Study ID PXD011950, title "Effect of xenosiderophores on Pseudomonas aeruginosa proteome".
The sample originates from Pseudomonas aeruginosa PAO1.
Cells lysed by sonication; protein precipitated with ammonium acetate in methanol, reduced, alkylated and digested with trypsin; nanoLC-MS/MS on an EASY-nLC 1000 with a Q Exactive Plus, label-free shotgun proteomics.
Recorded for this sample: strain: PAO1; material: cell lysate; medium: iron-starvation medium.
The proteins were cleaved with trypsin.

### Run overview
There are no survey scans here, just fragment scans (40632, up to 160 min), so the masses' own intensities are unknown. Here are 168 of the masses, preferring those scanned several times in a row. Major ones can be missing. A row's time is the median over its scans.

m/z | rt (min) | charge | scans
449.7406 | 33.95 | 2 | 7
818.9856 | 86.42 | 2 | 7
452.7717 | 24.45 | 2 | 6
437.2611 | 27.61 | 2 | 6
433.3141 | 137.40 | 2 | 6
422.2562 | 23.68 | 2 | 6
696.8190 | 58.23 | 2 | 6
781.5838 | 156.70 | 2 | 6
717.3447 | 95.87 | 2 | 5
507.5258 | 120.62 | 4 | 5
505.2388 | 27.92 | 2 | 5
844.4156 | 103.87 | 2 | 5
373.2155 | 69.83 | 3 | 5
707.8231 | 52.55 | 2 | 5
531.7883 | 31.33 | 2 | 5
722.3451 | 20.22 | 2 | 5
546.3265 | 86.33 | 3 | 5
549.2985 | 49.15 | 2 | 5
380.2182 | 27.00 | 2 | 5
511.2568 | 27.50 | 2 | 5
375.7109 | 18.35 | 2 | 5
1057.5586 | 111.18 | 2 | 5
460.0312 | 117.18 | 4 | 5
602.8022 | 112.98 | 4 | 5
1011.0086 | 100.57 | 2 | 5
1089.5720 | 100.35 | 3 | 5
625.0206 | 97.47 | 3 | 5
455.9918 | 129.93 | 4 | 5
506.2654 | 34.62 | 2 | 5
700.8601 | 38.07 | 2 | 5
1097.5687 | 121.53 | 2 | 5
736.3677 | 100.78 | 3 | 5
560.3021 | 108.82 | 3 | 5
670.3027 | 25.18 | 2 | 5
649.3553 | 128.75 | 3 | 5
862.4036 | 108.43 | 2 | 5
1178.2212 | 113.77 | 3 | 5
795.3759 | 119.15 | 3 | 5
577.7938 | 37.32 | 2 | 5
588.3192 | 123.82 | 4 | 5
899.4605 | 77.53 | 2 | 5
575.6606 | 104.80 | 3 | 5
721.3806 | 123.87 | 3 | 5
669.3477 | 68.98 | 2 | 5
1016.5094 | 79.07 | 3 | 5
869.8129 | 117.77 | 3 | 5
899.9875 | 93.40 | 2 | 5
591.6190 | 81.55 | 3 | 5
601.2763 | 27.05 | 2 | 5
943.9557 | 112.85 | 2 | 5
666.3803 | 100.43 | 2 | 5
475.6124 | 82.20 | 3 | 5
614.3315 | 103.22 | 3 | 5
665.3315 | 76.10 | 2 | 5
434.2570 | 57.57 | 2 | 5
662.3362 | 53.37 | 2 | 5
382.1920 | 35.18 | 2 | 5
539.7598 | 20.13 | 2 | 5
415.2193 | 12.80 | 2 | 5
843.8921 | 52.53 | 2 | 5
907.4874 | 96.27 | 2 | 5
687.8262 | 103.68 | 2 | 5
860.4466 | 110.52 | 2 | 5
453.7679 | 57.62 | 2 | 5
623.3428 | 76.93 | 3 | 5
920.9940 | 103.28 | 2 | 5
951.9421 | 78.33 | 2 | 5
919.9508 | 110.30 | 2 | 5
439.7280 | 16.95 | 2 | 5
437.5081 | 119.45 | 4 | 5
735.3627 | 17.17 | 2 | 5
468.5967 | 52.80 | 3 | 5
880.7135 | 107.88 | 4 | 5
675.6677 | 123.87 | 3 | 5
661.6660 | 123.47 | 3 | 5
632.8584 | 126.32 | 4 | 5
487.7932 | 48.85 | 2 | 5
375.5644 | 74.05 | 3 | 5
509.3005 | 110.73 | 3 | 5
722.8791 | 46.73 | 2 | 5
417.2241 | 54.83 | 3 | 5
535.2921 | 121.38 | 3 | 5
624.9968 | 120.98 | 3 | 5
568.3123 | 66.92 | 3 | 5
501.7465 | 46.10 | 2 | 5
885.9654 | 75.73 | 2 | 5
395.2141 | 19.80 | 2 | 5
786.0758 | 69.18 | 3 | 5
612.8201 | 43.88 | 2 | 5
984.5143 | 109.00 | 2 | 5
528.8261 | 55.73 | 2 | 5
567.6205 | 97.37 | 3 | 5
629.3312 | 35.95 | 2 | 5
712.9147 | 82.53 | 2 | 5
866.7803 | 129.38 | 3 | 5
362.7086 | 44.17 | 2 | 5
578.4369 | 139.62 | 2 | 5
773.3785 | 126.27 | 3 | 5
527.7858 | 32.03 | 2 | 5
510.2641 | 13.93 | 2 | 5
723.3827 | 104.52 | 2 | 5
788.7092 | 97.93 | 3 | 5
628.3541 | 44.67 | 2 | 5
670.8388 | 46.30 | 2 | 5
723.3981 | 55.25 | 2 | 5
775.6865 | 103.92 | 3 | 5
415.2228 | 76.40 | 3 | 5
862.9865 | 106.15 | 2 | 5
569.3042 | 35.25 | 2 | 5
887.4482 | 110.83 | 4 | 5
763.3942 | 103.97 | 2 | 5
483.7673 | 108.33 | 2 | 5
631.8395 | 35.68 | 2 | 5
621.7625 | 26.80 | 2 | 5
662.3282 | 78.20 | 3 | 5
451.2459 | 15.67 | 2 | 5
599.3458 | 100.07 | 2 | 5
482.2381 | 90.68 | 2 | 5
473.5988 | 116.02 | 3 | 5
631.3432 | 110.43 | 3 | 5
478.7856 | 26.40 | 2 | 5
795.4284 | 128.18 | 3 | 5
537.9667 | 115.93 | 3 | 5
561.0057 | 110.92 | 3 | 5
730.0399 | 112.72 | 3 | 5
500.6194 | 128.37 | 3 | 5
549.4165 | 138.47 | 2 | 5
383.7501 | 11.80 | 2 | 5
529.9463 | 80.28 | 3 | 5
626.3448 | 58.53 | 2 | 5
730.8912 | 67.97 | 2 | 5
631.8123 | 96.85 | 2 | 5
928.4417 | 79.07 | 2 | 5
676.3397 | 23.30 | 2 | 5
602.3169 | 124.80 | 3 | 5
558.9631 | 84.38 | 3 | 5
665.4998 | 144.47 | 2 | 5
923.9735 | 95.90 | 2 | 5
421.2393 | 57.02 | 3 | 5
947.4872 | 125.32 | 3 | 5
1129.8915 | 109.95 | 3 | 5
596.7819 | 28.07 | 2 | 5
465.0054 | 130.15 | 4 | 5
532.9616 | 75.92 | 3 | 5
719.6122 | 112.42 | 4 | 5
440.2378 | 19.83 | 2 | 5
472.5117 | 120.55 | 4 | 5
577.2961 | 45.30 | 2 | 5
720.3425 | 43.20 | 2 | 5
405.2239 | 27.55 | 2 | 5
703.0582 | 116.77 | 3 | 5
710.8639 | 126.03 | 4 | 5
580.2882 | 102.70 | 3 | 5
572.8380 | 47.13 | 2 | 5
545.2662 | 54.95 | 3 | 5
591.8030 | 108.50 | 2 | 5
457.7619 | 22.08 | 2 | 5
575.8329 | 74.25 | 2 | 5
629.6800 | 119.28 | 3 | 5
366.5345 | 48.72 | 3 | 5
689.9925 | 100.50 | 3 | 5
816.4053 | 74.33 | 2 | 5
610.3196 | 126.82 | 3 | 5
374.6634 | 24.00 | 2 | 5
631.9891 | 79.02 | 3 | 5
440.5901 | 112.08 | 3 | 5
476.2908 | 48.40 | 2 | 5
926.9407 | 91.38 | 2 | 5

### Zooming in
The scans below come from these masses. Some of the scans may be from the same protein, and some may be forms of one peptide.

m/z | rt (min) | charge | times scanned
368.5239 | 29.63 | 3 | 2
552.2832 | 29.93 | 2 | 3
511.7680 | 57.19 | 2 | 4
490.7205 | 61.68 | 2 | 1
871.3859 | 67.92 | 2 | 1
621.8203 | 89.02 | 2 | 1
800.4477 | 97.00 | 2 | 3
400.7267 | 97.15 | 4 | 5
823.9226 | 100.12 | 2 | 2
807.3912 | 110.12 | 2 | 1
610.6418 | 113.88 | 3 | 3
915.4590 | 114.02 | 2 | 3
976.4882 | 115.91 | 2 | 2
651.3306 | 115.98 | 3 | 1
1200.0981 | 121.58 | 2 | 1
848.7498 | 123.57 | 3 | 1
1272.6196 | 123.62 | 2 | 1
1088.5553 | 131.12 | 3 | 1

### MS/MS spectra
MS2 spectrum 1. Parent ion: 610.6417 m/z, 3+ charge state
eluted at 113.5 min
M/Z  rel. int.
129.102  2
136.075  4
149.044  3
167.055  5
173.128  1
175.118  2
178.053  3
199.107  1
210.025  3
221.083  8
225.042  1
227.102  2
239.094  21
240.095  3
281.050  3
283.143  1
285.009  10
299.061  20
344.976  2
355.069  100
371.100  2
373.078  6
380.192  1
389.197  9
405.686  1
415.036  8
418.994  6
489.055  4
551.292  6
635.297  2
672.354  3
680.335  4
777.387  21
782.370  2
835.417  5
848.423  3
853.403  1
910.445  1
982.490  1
Peptide: SIKVEDYFAPETFQR, probability 0.99
Matched peaks:
175.118 y1 +R
551.292 y4 +TFQ
680.335 y5 +E
777.387 y6 +P
389.197 y6^2+
848.423 y7 +A
672.354 b6
835.417 b7 +Y
982.490 b8 +F
380.192 y6-H2O^2+
173.128 a2
136.075 Y immonium

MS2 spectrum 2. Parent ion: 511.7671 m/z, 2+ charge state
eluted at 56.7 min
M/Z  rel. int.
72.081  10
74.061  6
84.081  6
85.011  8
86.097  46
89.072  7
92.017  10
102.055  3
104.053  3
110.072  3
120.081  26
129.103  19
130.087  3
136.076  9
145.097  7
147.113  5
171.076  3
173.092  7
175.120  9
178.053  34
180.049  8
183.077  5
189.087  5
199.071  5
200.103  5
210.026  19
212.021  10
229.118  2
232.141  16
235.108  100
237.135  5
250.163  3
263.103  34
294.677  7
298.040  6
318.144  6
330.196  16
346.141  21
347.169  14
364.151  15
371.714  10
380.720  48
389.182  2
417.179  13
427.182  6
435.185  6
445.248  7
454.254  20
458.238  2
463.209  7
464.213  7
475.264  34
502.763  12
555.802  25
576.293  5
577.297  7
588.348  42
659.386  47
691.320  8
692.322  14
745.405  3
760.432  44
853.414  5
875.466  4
Peptide: DFTALKDRG, probability 0.99
Matched peaks:
232.141 y2 +RG
347.169 y3 +D
475.264 y4 +K
588.348 y5 +L
294.677 y5^2+
659.386 y6 +A
330.196 y6^2+
760.432 y7 +T
380.720 y7^2+
454.254 y8^2+ +F
263.103 b2 +DF
364.151 b3 +T
435.185 b4 +A
458.238 y4-NH3
371.714 y7-H2O^2+
445.248 y8-H2O^2+
346.141 b3-H2O
417.179 b4-H2O
235.108 a2
502.763 precursor-H2O^2+
145.097 internal-TA-CO
173.092 internal-TA
74.061 T immonium
84.081 K-NH3 immonium
86.097 L/I immonium
120.081 F immonium

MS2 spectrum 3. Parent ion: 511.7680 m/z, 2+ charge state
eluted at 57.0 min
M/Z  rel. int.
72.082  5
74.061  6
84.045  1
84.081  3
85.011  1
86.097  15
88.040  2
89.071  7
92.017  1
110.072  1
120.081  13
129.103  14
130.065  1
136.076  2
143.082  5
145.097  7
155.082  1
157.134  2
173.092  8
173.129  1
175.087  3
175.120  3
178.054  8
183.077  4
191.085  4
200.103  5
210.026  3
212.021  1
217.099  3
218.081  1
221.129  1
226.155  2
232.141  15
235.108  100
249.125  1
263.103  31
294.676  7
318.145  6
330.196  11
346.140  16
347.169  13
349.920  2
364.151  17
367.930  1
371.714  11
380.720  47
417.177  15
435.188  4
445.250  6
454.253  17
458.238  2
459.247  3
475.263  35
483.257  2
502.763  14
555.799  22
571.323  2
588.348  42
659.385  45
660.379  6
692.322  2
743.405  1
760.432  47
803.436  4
The same precursor as scan 2 and at about the same time. Shared peaks include scan 2's y4, y5, y5^2+, y6, y6^2+, y7, y7^2+ and y8^2+.
Peptide: DFTALKDRG, probability 0.99
Matched peaks:
232.141 y2 +RG
347.169 y3 +D
475.263 y4 +K
588.348 y5 +L
294.676 y5^2+
659.385 y6 +A
330.196 y6^2+
760.432 y7 +T
380.720 y7^2+
454.253 y8^2+ +F
263.103 b2 +DF
364.151 b3 +T
435.188 b4 +A
458.238 y4-NH3
571.323 y5-NH3
743.405 y7-NH3
371.714 y7-H2O^2+
445.250 y8-H2O^2+
346.140 b3-H2O
417.177 b4-H2O
88.040 a1
235.108 a2
502.763 precursor-H2O^2+
145.097 internal-TA-CO
155.082 internal-TA-H2O
173.092 internal-TA
221.129 internal-FT-CO
249.125 internal-FT
74.061 T immonium
84.081 K-NH3 immonium
86.097 L/I immonium
120.081 F immonium

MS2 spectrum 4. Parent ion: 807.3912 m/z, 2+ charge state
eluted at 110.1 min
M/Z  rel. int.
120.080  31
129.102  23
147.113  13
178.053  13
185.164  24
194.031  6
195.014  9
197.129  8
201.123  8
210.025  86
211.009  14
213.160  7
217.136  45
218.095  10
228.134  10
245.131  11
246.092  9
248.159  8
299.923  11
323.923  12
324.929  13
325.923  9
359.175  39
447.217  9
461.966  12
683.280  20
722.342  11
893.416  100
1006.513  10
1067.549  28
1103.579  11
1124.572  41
Peptide: MINMGGGFPANYITK, probability 0.85
Matched peaks:
147.113 y1 +K
248.159 y2 +T
1067.549 y10
1124.572 y11 +G
245.131 b2 +MI
359.175 b3 +N
129.102 y1-H2O
217.136 a2
246.092 internal-MGG
120.080 F immonium

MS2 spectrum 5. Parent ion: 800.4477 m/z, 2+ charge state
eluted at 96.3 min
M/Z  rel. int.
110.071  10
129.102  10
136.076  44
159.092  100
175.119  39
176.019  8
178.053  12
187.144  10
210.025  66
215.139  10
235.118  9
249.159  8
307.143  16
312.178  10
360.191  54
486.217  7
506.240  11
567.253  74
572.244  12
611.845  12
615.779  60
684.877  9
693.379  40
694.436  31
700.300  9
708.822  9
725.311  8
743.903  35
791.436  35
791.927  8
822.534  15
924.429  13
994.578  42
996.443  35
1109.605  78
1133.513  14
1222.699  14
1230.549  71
Peptide: ITYIDGDKGVLLHR, probability 0.99
Matched peaks:
175.119 y1 +R
312.178 y2 +H
694.436 y6
822.534 y7 +K
994.578 y9 +GD
1109.605 y10 +D
1222.699 y11 +I
611.845 y11^2+
693.379 y12^2+ +Y
743.903 y13^2+ +T
215.139 b2 +IT
360.191 b3-H2O
187.144 a2
791.436 precursor-H2O^2+
791.927 precursor-NH3^2+
110.071 H immonium
136.076 Y immonium

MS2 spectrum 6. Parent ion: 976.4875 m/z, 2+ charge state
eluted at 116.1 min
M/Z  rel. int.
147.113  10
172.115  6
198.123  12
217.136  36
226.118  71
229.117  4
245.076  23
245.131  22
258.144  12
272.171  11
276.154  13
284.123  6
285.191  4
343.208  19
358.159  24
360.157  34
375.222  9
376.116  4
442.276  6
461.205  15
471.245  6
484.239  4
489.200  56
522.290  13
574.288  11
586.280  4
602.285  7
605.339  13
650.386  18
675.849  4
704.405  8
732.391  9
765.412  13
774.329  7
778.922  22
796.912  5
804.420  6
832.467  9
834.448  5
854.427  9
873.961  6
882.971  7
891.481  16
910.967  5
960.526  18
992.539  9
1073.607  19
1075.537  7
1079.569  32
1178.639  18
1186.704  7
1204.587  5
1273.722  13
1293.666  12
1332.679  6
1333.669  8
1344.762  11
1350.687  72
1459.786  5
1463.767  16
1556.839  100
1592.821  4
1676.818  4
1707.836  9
Peptide: MLDEIGDVSNIDKFVEK, probability 0.99
Matched peaks:
147.113 y1 +K
276.154 y2 +E
375.222 y3 +V
522.290 y4 +F
650.386 y5 +K
765.412 y6 +D
992.539 y8 +NI
1079.569 y9 +S
1178.639 y10 +V
1293.666 y11 +D
1350.687 y12 +G
675.849 y12^2+
1463.767 y13 +I
732.391 y13^2+
1592.821 y14 +E
796.912 y14^2+
1707.836 y15 +D
854.427 y15^2+
910.967 y16^2+ +L
245.131 b2 +ML
360.157 b3 +D
489.200 b4 +E
602.285 b5 +I
774.329 b7 +GD
1676.818 b15
258.144 y2-H2O
1332.679 y12-H2O
1333.669 y12-NH3
217.136 a2
461.205 a4
574.288 a5
229.117 internal-LD
245.076 internal-DE
358.159 internal-LDE
471.245 internal-LDEI
Likely also present: GLPQPDASLLQQVYVAPR (2+), giving y2 272.171, y3 343.208, y4 442.276, y5 605.339, y6 704.405, y7 832.467, y8 960.526, y9 1073.607, y11 1273.722, y12 1344.762, y13 1459.786, y14 1556.839

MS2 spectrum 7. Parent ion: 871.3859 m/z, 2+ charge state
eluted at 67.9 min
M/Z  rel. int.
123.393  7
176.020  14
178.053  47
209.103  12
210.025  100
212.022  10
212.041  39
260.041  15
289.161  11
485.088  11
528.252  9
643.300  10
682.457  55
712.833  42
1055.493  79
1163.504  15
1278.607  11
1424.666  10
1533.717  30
Peptide: GMEPTGNPSIDAMHER, probability 0.60
Matched peaks:
643.300 y5
1055.493 y9
528.252 y9^2+
1424.666 y13
712.833 y13^2+

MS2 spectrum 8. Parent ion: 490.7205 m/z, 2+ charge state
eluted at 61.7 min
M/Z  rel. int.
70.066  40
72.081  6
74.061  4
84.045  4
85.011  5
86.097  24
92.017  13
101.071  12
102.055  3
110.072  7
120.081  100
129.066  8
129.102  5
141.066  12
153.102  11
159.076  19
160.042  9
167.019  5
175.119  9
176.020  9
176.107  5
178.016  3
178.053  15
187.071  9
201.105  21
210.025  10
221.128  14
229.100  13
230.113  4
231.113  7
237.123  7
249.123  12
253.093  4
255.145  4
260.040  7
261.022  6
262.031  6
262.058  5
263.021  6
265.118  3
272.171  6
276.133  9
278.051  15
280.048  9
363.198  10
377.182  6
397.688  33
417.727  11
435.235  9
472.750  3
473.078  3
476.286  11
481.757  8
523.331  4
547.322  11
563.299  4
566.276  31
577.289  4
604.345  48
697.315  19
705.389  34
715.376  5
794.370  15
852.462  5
Peptide: GEPMMYPR, probability 0.99
Matched peaks:
175.119 y1 +R
272.171 y2 +P
435.235 y3 +Y
566.276 y4 +M
697.315 y5 +M
794.370 y6 +P
397.688 y6^2+
187.071 b2 +GE
255.145 y2-NH3
159.076 a2
70.066 P immonium
84.045 E-H2O immonium
102.055 E immonium
Likely also present: GAFTGAITSR (2+), giving b2 129.066, b3 276.133, y3 363.198, b4 377.182, y4 476.286, y5 547.322, y6 604.345, y7 705.389, y8 852.462

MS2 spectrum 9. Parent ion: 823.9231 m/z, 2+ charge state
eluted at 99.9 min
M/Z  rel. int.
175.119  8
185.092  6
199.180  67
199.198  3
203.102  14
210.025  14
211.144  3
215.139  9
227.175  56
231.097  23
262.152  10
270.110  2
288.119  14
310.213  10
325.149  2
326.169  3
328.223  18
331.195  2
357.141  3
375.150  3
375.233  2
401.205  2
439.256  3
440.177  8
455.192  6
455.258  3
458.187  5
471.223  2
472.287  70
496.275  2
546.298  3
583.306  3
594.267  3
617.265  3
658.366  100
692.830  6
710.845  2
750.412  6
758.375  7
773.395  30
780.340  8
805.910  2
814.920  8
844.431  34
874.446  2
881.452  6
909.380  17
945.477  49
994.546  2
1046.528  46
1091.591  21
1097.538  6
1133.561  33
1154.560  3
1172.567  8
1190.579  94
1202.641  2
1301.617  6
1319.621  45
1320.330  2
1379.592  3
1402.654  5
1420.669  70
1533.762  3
Peptide: ILTEGSTTADWPLSR, probability 0.99
Matched peaks:
175.119 y1 +R
262.152 y2 +S
375.233 y3 +L
472.287 y4 +P
658.366 y5 +W
773.395 y6 +D
844.431 y7 +A
945.477 y8 +T
1046.528 y9 +T
1133.561 y10 +S
1190.579 y11 +G
1319.621 y12 +E
1420.669 y13 +T
710.845 y13^2+
1533.762 y14 +L
227.175 b2 +IL
328.223 b3 +T
874.446 b9
455.258 y4-NH3
1172.567 y11-H2O
1301.617 y12-H2O
1402.654 y13-H2O
758.375 y14-H2O^2+
310.213 b3-H2O
439.256 b4-H2O
496.275 b5-H2O
583.306 b6-H2O
199.180 a2
814.920 precursor-H2O^2+
185.092 internal-TT-H2O
203.102 internal-TT
211.144 internal-PL
215.139 internal-LT
231.097 internal-TE
270.110 internal-TEG-H2O
288.119 internal-TEG
375.150 internal-TEGS
401.205 internal-LTEG

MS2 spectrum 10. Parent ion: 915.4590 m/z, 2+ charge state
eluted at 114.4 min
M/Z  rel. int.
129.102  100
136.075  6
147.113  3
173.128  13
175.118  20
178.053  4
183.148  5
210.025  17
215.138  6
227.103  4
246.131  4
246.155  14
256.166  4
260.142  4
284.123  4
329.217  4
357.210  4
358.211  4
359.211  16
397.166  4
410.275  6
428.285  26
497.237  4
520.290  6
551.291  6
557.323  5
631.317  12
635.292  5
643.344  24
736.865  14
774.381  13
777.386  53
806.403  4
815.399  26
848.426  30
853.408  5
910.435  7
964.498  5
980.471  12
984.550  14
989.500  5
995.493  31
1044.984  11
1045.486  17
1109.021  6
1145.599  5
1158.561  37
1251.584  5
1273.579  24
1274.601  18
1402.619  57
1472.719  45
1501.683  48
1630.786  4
The same neutral mass as scan 1, at another charge. Recurring here: scan 1's y1, y4, y6 and y7.
Peptide: SIKVEDYFAPETFQR, probability 0.99
Matched peaks:
175.118 y1 +R
551.291 y4 +TFQ
777.386 y6 +PE
848.426 y7 +A
995.493 y8 +F
1158.561 y9 +Y
1273.579 y10 +D
1402.619 y11 +E
1501.683 y12 +V
815.399 y13^2+ +K
329.217 b3 +SIK
428.285 b4 +V
557.323 b5 +E
806.403 y13-H2O^2+
410.275 b4-H2O
173.128 a2
227.103 internal-PE
357.210 internal-KVE
136.075 Y immonium

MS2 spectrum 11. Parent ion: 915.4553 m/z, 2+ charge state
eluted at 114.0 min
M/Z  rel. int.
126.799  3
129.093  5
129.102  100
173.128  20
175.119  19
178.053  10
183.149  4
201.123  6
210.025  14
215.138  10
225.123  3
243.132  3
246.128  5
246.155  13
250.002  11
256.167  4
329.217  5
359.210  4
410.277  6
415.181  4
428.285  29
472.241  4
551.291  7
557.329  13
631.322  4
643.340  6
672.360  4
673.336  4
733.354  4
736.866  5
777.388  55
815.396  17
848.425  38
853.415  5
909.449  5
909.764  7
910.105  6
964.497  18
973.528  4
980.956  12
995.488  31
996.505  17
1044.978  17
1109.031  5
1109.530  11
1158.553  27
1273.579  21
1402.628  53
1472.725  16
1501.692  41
The same neutral mass as scan 1, at another charge. Shared peaks include that scan's b6, y1, y4, y6 and y7.
Peptide: SIKVEDYFAPETFQR, probability 0.99
Matched peaks:
175.119 y1 +R
551.291 y4 +TFQ
777.388 y6 +PE
848.425 y7 +A
995.488 y8 +F
1158.553 y9 +Y
1273.579 y10 +D
1402.628 y11 +E
1501.692 y12 +V
815.396 y13^2+ +K
201.123 b2 +SI
329.217 b3 +K
428.285 b4 +V
557.329 b5 +E
672.360 b6 +D
410.277 b4-H2O
173.128 a2
472.241 internal-KVED

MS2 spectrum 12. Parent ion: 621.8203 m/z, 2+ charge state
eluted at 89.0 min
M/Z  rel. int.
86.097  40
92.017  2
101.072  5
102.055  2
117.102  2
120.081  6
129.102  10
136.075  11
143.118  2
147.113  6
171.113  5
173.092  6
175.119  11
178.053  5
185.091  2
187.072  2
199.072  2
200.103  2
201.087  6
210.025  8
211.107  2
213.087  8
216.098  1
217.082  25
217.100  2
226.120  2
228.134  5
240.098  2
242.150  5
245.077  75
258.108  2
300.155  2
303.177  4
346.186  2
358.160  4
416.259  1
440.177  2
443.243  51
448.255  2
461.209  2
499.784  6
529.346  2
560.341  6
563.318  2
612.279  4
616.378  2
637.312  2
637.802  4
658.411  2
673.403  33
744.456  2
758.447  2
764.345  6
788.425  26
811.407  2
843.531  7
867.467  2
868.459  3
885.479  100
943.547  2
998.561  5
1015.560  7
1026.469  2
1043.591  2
Peptide: DELPDGSLLQR, probability 0.99
Matched peaks:
175.119 y1 +R
303.177 y2 +Q
416.259 y3 +L
529.346 y4 +L
616.378 y5 +S
673.403 y6 +G
788.425 y7 +D
885.479 y8 +P
443.243 y8^2+
998.561 y9 +L
499.784 y9^2+
245.077 b2 +DE
358.160 b3 +L
867.467 y8-H2O
868.459 y8-NH3
217.082 a2
185.091 internal-PD-CO
213.087 internal-PD
242.150 internal-LQ
86.097 L/I immonium
101.072 Q immonium
102.055 E immonium

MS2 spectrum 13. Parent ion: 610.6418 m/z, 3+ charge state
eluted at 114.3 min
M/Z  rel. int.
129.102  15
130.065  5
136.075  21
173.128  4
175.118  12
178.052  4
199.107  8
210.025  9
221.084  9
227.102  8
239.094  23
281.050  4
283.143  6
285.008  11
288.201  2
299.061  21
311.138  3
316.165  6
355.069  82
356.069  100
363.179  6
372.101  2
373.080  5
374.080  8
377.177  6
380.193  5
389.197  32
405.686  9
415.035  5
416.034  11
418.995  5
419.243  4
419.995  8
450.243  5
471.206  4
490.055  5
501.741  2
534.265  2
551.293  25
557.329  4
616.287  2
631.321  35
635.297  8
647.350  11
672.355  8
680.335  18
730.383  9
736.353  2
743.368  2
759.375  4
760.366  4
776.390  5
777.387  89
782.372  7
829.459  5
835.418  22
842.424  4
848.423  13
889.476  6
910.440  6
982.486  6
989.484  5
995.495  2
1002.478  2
The same neutral mass as scan 10, at another charge and at about the same time. The peaks in common include scan 10's b5, y1, y4, y6, y7 and y8.
Peptide: SIKVEDYFAPETFQR, probability 0.99
Matched peaks:
175.118 y1 +R
450.243 y3 +FQ
551.293 y4 +T
680.335 y5 +E
777.387 y6 +P
389.197 y6^2+
848.423 y7 +A
995.495 y8 +F
557.329 b5
672.355 b6 +D
835.418 b7 +Y
982.486 b8 +F
534.265 y4-NH3
759.375 y6-H2O
760.366 y6-NH3
380.193 y6-H2O^2+
173.128 a2
199.107 internal-PE-CO
227.102 internal-PE
283.143 internal-YF-CO
311.138 internal-YF
316.165 internal-FAP
136.075 Y immonium
Likely also present: MKVPTEGVC[+57.0215]VVPDMLR (3+), giving y2 288.201, y3 419.243, y5 631.321, y7 829.459, y8 989.484, b9 1002.478

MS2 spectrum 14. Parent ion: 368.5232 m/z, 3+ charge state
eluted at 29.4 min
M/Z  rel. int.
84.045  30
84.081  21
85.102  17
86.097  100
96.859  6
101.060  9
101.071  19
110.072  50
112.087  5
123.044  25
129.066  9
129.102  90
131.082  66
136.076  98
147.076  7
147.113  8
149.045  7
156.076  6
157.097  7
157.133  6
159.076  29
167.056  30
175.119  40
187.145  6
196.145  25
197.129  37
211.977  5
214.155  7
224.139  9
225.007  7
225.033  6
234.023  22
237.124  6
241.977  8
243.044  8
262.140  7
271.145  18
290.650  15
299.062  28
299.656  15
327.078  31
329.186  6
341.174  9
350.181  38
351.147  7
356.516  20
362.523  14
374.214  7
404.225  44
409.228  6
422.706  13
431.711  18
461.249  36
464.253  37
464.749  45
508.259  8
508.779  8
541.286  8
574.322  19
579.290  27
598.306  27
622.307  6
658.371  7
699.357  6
Peptide: QLYTGHTQR, probability 0.99
Matched peaks:
175.119 y1 +R
404.225 y3 +TQ
541.286 y4 +H
271.145 y4^2+
598.306 y5 +G
299.656 y5^2+
699.357 y6 +T
350.181 y6^2+
431.711 y7^2+ +Y
262.140 y4-H2O^2+
290.650 y5-H2O^2+
341.174 y6-H2O^2+
422.706 y7-H2O^2+
224.139 b2-H2O
101.071 a1
214.155 a2
362.523 precursor-H2O^3+
131.082 internal-TG-CO
159.076 internal-TG
84.045 Q-NH3 immonium
86.097 L/I immonium
110.072 H immonium
112.087 R-NH3 immonium
136.076 Y immonium

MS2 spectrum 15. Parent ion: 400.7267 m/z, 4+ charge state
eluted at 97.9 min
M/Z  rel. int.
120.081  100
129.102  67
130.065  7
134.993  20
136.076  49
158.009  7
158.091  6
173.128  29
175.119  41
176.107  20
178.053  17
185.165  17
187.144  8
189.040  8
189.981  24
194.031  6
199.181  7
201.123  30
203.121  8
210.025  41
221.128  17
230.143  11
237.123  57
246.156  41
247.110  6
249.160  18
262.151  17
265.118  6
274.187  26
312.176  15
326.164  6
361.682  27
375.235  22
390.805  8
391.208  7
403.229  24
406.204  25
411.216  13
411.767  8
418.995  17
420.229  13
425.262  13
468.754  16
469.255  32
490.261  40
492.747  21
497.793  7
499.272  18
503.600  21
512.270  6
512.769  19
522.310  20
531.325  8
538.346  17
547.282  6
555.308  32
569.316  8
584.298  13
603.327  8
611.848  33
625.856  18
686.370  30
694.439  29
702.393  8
Same neutral mass as scan 5, in a different charge state, but 2 min later. Recurring here: that scan's y1, y2, y6 and y11^2+.
Peptide: ITYIDGDKGVLLHR, probability 0.99
Matched peaks:
175.119 y1 +R
312.176 y2 +H
425.262 y3 +L
538.346 y4 +L
694.439 y6 +GV
411.767 y7^2+ +K
497.793 y9^2+ +GD
555.308 y10^2+ +D
611.848 y11^2+ +I
158.091 y1-NH3
187.144 a2
136.076 Y immonium

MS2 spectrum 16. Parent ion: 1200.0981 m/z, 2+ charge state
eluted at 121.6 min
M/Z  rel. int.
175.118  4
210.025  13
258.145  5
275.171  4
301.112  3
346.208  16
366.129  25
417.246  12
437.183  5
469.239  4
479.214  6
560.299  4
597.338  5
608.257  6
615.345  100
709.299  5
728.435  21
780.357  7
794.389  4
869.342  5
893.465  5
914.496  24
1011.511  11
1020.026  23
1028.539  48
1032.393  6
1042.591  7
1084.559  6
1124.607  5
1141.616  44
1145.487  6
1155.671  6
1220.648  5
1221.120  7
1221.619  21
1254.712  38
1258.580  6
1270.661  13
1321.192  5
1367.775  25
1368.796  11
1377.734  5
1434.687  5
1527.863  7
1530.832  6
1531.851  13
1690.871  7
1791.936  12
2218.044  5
Peptide: SDYLETC[+57.0215]YLLLNGELPTAAQK, probability 0.99
Matched peaks:
275.171 y2 +QK
346.208 y3 +A
417.246 y4 +A
615.345 y6 +PT
728.435 y7 +L
914.496 y9 +GE
1028.539 y10 +N
1141.616 y11 +L
1254.712 y12 +L
1367.775 y13 +L
1530.832 y14 +Y
1690.871 y15 +C[+57.0215]
1791.936 y16 +T
366.129 b3 +SDY
479.214 b4 +L
608.257 b5 +E
709.299 b6 +T
869.342 b7 +C[+57.0215]
1032.393 b8 +Y
1145.487 b9 +L
1258.580 b10 +L
258.145 y2-NH3
597.338 y6-H2O
1011.511 y10-NH3
1124.607 y11-NH3
301.112 internal-NGE
437.183 internal-C[+57.0215]YL
469.239 internal-PTAAQ

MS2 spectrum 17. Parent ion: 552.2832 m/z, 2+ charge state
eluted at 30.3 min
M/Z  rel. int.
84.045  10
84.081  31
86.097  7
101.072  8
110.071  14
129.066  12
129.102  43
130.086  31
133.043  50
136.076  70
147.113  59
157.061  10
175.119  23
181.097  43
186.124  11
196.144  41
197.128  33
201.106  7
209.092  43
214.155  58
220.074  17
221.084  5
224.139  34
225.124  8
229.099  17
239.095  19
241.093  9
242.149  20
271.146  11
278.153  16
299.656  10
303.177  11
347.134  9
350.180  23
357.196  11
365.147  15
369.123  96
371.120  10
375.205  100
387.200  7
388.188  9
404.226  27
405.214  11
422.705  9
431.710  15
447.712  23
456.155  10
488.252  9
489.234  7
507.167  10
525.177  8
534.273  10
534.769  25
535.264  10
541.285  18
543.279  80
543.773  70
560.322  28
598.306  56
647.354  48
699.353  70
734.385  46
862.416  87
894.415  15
The same neutral mass as scan 14, in a different charge state. The peaks in common include scan 14's y3, y4, y4^2+, y5, y5^2+, y6, y6^2+ and y7^2+.
Peptide: QLYTGHTQR, probability 0.99
Matched peaks:
175.119 y1 +R
303.177 y2 +Q
404.226 y3 +T
541.285 y4 +H
271.146 y4^2+
598.306 y5 +G
299.656 y5^2+
699.353 y6 +T
350.180 y6^2+
862.416 y7 +Y
431.710 y7^2+
488.252 y8^2+ +L
242.149 b2 +QL
405.214 b3 +Y
422.705 y7-H2O^2+
224.139 b2-H2O
225.124 b2-NH3
387.200 b3-H2O
388.188 b3-NH3
489.234 b4-NH3
101.072 a1
214.155 a2
543.279 precursor-H2O^2+
543.773 precursor-NH3^2+
84.045 Q-NH3 immonium
86.097 L/I immonium
110.071 H immonium
136.076 Y immonium

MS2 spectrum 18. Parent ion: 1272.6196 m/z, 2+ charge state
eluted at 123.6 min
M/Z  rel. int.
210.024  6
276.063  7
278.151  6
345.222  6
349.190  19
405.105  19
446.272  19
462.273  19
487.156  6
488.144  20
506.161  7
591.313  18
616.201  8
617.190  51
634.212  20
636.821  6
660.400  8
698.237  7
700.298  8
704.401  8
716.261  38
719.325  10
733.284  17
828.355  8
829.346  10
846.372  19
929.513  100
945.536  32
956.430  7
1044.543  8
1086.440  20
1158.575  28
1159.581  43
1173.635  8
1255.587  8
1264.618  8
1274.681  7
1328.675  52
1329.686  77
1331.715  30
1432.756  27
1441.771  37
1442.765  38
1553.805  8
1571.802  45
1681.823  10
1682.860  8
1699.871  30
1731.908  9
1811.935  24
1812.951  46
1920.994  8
Peptide: QTC[+57.0215]DEVLQELGINDPQLELAMK, probability 0.99
Matched peaks:
278.151 y2 +MK
349.190 y3 +A
462.273 y4 +L
591.313 y5 +E
704.401 y6 +L
929.513 y8 +PQ
1044.543 y9 +D
1158.575 y10 +N
1328.675 y12 +GI
1441.771 y13 +L
1811.935 y16 +LQE
634.212 b5
733.284 b6 +V
846.372 b7 +L
1553.805 y14-NH3
1681.823 y15-NH3
487.156 b4-H2O
488.144 b4-NH3
616.201 b5-H2O
617.190 b5-NH3
716.261 b6-NH3
828.355 b7-H2O
829.346 b7-NH3
956.430 b8-H2O
1086.440 b9-NH3
1255.587 b11-H2O
276.063 internal-C[+57.0215]D
405.105 internal-C[+57.0215]DE
1329.686 y12 isotope
1442.765 y13 isotope
1812.951 y16 isotope

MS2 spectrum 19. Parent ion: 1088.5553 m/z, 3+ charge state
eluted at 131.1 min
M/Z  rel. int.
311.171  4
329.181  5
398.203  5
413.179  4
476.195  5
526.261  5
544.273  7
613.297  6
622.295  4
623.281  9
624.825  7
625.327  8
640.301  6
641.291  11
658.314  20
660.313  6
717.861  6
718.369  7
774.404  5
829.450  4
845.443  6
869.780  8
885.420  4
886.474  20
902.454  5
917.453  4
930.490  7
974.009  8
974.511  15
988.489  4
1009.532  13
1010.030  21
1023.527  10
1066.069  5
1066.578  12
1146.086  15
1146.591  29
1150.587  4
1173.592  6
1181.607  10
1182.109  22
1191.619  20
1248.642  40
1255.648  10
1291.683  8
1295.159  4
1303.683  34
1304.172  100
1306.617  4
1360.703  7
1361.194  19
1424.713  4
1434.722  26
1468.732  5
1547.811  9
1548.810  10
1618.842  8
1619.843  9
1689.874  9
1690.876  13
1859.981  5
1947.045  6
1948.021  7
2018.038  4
Peptide: LAGSSGANPFAC[+57.0215]IASGIAALWGPAHGGANEAVLR, probability 0.99
Matched peaks:
829.450 y8
886.474 y9 +G
1023.527 y10 +H
1191.619 y12 +PA
1248.642 y13 +G
624.825 y13^2+
1434.722 y14 +W
717.861 y14^2+
1547.811 y15 +L
774.404 y15^2+
1618.842 y16 +A
1689.874 y17 +A
845.443 y17^2+
1859.981 y19 +GI
930.490 y19^2+
974.009 y20^2+ +S
2018.038 y21 +A
1009.532 y21^2+
1066.069 y22^2+ +I
1146.086 y23^2+ +C[+57.0215]
1181.607 y24^2+ +A
1303.683 y26^2+ +PF
1360.703 y27^2+ +N
1424.713 y29^2+ +GA
329.181 b4
544.273 b7 +SGA
658.314 b8 +N
1173.592 y12-H2O
1295.159 y26-NH3^2+
311.171 b4-H2O
398.203 b5-H2O
526.261 b7-H2O
640.301 b8-H2O
641.291 b8-NH3
885.420 b10-NH3
476.195 internal-PFAC[+57.0215]
660.313 internal-PFAC[+57.0215]IA
625.327 y13^2+ isotope
718.369 y14^2+ isotope
974.511 y20^2+ isotope
1010.030 y21^2+ isotope
1066.578 y22^2+ isotope
1146.591 y23^2+ isotope
1182.109 y24^2+ isotope
1361.194 y27^2+ isotope
1548.810 y15 isotope
1619.843 y16 isotope
1690.876 y17 isotope

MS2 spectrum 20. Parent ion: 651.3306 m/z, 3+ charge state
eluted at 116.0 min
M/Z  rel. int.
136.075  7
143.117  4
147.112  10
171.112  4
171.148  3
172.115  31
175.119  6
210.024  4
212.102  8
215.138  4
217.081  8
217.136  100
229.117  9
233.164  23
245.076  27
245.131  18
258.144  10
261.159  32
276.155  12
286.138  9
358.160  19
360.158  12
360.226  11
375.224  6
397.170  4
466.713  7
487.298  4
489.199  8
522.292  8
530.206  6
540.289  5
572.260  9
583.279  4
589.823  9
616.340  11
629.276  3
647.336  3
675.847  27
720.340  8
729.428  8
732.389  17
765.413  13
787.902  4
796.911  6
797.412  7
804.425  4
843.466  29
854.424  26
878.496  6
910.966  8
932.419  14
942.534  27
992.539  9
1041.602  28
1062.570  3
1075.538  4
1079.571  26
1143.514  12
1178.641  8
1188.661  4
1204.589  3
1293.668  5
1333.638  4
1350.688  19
The same neutral mass as scan 6, in a different charge state and at about the same time. Shared peaks include scan 6's y10, y11, y12, y12^2+, y13^2+, y14^2+, y15^2+ and y16^2+.
Peptide: MLDEIGDVSNIDKFVEK, probability 0.99
Matched peaks:
147.112 y1 +K
276.155 y2 +E
375.224 y3 +V
522.292 y4 +F
765.413 y6 +DK
878.496 y7 +I
992.539 y8 +N
1079.571 y9 +S
540.289 y9^2+
1178.641 y10 +V
589.823 y10^2+
1293.668 y11 +D
647.336 y11^2+
1350.688 y12 +G
675.847 y12^2+
732.389 y13^2+ +I
796.911 y14^2+ +E
854.424 y15^2+ +D
910.966 y16^2+ +L
245.131 b2 +ML
360.158 b3 +D
489.199 b4 +E
258.144 y2-H2O
787.902 y14-H2O^2+
217.136 a2
217.081 internal-DE-CO
229.117 internal-LD
245.076 internal-DE
286.138 internal-IGD
358.160 internal-LDE
797.412 y14^2+ isotope
Likely also present: LGLTNSHFMDATGLPNPDHYSSAR (4+), giving b2 171.112, y1 175.119, y5 583.279, y6 720.340, y8 932.419, y10 1143.514

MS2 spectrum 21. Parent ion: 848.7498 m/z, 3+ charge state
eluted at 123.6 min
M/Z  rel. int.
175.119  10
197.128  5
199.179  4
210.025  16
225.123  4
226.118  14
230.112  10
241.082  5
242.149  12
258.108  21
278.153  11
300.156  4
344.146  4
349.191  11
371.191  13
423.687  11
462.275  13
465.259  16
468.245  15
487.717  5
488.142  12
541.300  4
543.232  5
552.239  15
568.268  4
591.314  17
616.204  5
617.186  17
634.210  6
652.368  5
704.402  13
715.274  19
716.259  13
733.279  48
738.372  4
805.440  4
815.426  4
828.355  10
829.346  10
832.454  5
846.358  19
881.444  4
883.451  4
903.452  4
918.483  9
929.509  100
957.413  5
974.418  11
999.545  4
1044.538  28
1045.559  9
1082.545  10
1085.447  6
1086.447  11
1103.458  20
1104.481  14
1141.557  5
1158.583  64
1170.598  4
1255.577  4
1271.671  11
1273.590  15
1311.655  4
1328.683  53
Same neutral mass as scan 18, in a different charge state and at about the same time. The peaks in common include scan 18's y3, y4, y5, y6, y8, y9, y10 and y12.
Peptide: QTC[+57.0215]DEVLQELGINDPQLELAMK, probability 0.99
Matched peaks:
278.153 y2 +MK
349.191 y3 +A
462.275 y4 +L
591.314 y5 +E
704.402 y6 +L
832.454 y7 +Q
929.509 y8 +P
465.259 y8^2+
1044.538 y9 +D
1158.583 y10 +N
1271.671 y11 +I
1328.683 y12 +G
230.112 b2 +QT
634.210 b5 +C[+57.0215]DE
733.279 b6 +V
846.358 b7 +L
974.418 b8 +Q
1103.458 b9 +E
1273.590 b11 +LG
815.426 y7-NH3
1141.557 y10-NH3
1311.655 y12-NH3
488.142 b4-NH3
616.204 b5-H2O
617.186 b5-NH3
715.274 b6-H2O
716.259 b6-NH3
828.355 b7-H2O
829.346 b7-NH3
957.413 b8-NH3
1085.447 b9-H2O
1086.447 b9-NH3
1255.577 b11-H2O
226.118 internal-PQ
242.149 internal-LQ
258.108 internal-QE
300.156 internal-ELG
344.146 internal-DEV
371.191 internal-LQE
468.245 internal-PQLE
652.368 internal-PQLELA

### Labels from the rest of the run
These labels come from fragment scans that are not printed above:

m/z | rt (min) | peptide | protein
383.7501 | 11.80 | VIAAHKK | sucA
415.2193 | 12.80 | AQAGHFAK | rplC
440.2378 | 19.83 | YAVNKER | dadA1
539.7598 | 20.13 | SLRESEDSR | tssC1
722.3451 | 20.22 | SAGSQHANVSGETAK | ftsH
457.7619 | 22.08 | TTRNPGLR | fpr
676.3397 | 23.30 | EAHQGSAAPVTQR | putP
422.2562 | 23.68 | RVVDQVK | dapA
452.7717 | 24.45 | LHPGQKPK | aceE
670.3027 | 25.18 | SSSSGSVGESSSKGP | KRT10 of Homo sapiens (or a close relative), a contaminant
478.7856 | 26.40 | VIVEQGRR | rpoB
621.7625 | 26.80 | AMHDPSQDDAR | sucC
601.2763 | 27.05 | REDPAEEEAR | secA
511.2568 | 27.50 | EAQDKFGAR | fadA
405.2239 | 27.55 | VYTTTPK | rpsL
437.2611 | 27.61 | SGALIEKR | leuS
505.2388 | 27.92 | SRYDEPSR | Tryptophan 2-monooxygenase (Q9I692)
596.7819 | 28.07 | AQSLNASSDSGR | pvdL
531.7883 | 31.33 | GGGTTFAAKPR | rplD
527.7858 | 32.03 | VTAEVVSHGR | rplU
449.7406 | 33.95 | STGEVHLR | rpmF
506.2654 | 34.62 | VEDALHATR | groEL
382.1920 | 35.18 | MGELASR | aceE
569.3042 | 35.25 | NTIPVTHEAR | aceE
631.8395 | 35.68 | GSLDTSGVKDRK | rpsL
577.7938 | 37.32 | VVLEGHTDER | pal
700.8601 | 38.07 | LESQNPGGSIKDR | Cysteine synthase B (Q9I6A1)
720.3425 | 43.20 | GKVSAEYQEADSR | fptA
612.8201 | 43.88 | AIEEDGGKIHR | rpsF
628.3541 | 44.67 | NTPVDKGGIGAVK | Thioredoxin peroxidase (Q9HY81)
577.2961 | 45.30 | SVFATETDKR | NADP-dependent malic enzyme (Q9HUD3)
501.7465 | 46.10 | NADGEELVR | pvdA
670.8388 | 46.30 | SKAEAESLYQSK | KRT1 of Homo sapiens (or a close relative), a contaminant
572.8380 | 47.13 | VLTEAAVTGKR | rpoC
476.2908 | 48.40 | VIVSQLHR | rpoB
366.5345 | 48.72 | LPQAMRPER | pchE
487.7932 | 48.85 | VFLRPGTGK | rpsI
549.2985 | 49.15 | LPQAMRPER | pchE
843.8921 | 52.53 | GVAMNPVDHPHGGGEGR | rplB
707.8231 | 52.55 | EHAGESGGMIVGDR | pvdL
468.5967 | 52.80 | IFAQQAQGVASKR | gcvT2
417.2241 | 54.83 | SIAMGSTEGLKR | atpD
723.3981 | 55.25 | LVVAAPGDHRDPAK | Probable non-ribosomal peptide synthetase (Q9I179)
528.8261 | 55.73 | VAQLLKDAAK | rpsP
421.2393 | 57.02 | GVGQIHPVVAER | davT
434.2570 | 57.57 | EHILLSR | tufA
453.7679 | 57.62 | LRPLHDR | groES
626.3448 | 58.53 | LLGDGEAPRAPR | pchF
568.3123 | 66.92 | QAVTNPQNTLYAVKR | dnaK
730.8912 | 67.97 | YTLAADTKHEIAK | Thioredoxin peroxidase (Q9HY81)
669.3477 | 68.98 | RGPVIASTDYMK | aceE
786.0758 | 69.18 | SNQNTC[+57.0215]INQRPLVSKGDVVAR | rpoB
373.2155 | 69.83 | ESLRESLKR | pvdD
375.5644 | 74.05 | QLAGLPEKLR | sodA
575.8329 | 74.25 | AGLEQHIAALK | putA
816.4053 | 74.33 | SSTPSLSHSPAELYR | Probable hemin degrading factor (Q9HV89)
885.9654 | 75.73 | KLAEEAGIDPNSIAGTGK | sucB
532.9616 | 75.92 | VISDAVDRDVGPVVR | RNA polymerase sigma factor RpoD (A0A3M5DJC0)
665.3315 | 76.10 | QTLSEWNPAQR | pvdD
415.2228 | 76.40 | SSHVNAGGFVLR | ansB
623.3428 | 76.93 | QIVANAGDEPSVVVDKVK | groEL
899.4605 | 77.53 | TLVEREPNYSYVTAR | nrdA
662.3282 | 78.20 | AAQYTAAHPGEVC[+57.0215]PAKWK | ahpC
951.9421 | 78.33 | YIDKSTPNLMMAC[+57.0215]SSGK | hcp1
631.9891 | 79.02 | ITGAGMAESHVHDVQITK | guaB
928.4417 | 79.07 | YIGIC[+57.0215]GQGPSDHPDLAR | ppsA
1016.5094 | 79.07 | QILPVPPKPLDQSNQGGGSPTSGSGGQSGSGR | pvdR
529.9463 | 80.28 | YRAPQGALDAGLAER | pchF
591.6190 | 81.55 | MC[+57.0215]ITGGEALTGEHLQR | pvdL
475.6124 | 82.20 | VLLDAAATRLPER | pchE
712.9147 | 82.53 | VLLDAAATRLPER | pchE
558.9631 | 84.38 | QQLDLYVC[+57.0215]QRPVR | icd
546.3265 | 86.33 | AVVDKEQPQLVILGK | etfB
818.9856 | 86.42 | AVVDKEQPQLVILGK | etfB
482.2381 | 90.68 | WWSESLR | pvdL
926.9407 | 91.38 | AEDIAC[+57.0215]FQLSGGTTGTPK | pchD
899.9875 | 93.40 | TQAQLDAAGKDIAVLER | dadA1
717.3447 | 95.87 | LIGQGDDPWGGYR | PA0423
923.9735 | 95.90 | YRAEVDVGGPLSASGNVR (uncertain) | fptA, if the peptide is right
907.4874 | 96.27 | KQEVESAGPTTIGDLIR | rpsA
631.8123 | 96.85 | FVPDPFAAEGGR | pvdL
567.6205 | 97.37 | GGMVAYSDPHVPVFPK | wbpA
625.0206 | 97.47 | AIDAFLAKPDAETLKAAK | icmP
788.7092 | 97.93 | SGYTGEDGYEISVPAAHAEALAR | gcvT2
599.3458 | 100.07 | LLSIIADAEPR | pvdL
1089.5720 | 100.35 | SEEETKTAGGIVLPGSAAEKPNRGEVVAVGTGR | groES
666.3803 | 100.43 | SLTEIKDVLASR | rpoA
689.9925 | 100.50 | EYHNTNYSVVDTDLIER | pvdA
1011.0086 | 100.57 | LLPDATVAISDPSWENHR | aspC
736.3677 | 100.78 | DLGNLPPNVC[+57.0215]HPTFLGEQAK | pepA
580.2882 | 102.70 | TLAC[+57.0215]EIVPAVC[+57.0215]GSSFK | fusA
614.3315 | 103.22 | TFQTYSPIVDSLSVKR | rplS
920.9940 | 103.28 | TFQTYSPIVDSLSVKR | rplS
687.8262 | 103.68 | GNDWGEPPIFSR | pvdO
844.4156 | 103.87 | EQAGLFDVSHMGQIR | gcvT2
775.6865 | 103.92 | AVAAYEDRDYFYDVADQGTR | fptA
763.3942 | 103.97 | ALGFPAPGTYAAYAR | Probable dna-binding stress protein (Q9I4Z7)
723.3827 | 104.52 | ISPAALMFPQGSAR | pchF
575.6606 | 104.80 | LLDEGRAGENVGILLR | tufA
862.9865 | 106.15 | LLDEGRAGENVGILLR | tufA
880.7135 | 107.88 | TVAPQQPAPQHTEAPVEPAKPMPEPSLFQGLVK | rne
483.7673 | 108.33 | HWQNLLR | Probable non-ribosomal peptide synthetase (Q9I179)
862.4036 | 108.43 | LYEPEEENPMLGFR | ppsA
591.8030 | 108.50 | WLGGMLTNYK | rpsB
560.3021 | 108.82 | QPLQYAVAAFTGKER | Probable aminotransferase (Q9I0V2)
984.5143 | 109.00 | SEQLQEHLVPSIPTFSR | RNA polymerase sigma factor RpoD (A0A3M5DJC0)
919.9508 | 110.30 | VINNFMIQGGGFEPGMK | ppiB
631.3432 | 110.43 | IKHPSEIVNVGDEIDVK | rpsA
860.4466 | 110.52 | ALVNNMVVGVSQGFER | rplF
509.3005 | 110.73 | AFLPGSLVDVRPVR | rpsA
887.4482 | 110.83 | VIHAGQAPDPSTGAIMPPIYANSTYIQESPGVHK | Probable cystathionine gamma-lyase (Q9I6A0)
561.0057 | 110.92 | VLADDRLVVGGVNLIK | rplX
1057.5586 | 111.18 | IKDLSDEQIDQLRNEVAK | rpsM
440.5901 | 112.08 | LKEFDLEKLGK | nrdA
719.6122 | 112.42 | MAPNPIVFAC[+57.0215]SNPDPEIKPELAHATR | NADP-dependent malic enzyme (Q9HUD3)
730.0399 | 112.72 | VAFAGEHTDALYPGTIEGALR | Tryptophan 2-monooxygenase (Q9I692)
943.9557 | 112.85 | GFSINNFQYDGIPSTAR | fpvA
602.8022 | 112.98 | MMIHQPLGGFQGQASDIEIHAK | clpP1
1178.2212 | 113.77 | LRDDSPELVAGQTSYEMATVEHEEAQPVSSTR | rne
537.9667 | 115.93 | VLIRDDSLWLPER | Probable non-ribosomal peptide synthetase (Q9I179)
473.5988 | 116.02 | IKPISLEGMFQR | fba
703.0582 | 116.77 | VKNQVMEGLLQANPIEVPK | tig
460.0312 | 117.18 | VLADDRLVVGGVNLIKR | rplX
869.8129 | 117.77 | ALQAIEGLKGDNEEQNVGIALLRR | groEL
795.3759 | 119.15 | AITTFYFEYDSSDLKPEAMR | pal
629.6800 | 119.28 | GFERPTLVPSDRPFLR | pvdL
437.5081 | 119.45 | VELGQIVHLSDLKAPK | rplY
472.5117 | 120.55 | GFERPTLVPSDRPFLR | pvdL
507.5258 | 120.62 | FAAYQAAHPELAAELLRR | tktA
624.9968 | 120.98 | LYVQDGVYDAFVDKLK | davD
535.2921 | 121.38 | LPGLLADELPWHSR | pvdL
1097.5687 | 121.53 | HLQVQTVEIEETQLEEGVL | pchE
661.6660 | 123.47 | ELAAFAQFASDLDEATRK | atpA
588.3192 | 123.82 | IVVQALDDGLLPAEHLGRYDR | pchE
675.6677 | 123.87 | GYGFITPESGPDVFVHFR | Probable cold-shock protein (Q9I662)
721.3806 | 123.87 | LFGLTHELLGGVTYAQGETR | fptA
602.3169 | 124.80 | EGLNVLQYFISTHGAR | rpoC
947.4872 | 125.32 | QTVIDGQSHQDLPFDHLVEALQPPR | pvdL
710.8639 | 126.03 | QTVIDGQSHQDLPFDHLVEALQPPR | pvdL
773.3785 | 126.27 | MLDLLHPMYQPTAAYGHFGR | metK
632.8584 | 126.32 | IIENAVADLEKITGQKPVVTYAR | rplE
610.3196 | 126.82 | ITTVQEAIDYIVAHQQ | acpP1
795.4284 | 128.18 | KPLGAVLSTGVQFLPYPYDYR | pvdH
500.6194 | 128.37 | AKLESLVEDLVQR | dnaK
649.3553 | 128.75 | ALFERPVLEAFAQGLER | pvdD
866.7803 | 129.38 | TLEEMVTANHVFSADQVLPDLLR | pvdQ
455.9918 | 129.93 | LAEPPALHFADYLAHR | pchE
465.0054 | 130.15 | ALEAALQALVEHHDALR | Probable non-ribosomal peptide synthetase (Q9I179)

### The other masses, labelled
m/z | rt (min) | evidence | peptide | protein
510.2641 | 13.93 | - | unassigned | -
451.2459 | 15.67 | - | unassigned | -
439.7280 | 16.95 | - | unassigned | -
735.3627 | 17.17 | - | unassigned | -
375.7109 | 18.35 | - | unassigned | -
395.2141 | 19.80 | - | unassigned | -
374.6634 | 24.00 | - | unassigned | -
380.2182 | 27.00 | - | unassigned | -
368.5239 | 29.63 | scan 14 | QLYTGHTQR | gltA
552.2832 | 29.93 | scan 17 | QLYTGHTQR | gltA
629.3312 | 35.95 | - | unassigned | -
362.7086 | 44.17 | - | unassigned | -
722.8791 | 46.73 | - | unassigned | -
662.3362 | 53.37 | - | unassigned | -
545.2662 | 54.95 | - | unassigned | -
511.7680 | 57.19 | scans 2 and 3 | DFTALKDRG | gltA
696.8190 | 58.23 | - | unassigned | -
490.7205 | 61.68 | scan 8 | GEPMMYPR | gltA
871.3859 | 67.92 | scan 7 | GMEPTGNPSIDAMHER (uncertain) | Secreted protein (Q9I6E7), if the peptide is right
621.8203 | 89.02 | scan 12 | DELPDGSLLQR | Secreted protein (Q9I6E7)
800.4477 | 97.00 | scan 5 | ITYIDGDKGVLLHR | gltA
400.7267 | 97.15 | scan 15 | ITYIDGDKGVLLHR | gltA
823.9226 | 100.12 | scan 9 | ILTEGSTTADWPLSR | speC
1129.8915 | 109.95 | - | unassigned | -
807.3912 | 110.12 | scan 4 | MINMGGGFPANYITK | speC
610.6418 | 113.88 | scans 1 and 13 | SIKVEDYFAPETFQR | speC
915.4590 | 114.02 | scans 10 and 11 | SIKVEDYFAPETFQR | speC
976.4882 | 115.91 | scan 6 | MLDEIGDVSNIDKFVEK | gltA
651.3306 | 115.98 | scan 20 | MLDEIGDVSNIDKFVEK | gltA
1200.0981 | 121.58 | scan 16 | SDYLETC[+57.0215]YLLLNGELPTAAQK | gltA
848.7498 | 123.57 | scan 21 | QTC[+57.0215]DEVLQELGINDPQLELAMK | gltA
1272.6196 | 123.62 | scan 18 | QTC[+57.0215]DEVLQELGINDPQLELAMK | gltA
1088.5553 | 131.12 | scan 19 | LAGSSGANPFAC[+57.0215]IASGIAALWGPAHGGANEAVLR | gltA
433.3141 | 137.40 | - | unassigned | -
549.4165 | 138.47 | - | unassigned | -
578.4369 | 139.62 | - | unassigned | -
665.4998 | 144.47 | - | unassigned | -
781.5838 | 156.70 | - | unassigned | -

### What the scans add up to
- Scans 1, 4, 9, 10, 11 and 13: 3 peptides of ornithine decarboxylase (speC, Q9HVQ3). These scans cover residues 2-16, 143-157 and 221-235 of its 387 residues.
- Scans 2, 3, 5, 6, 8, 14, 15, 16, 17, 18, 19, 20 and 21: 8 peptides of Citrate synthase (gltA, P14165). These scans cover residues 57-70, 81-101, 182-189, 241-291, 321-342 and 411-428 of its 428 residues.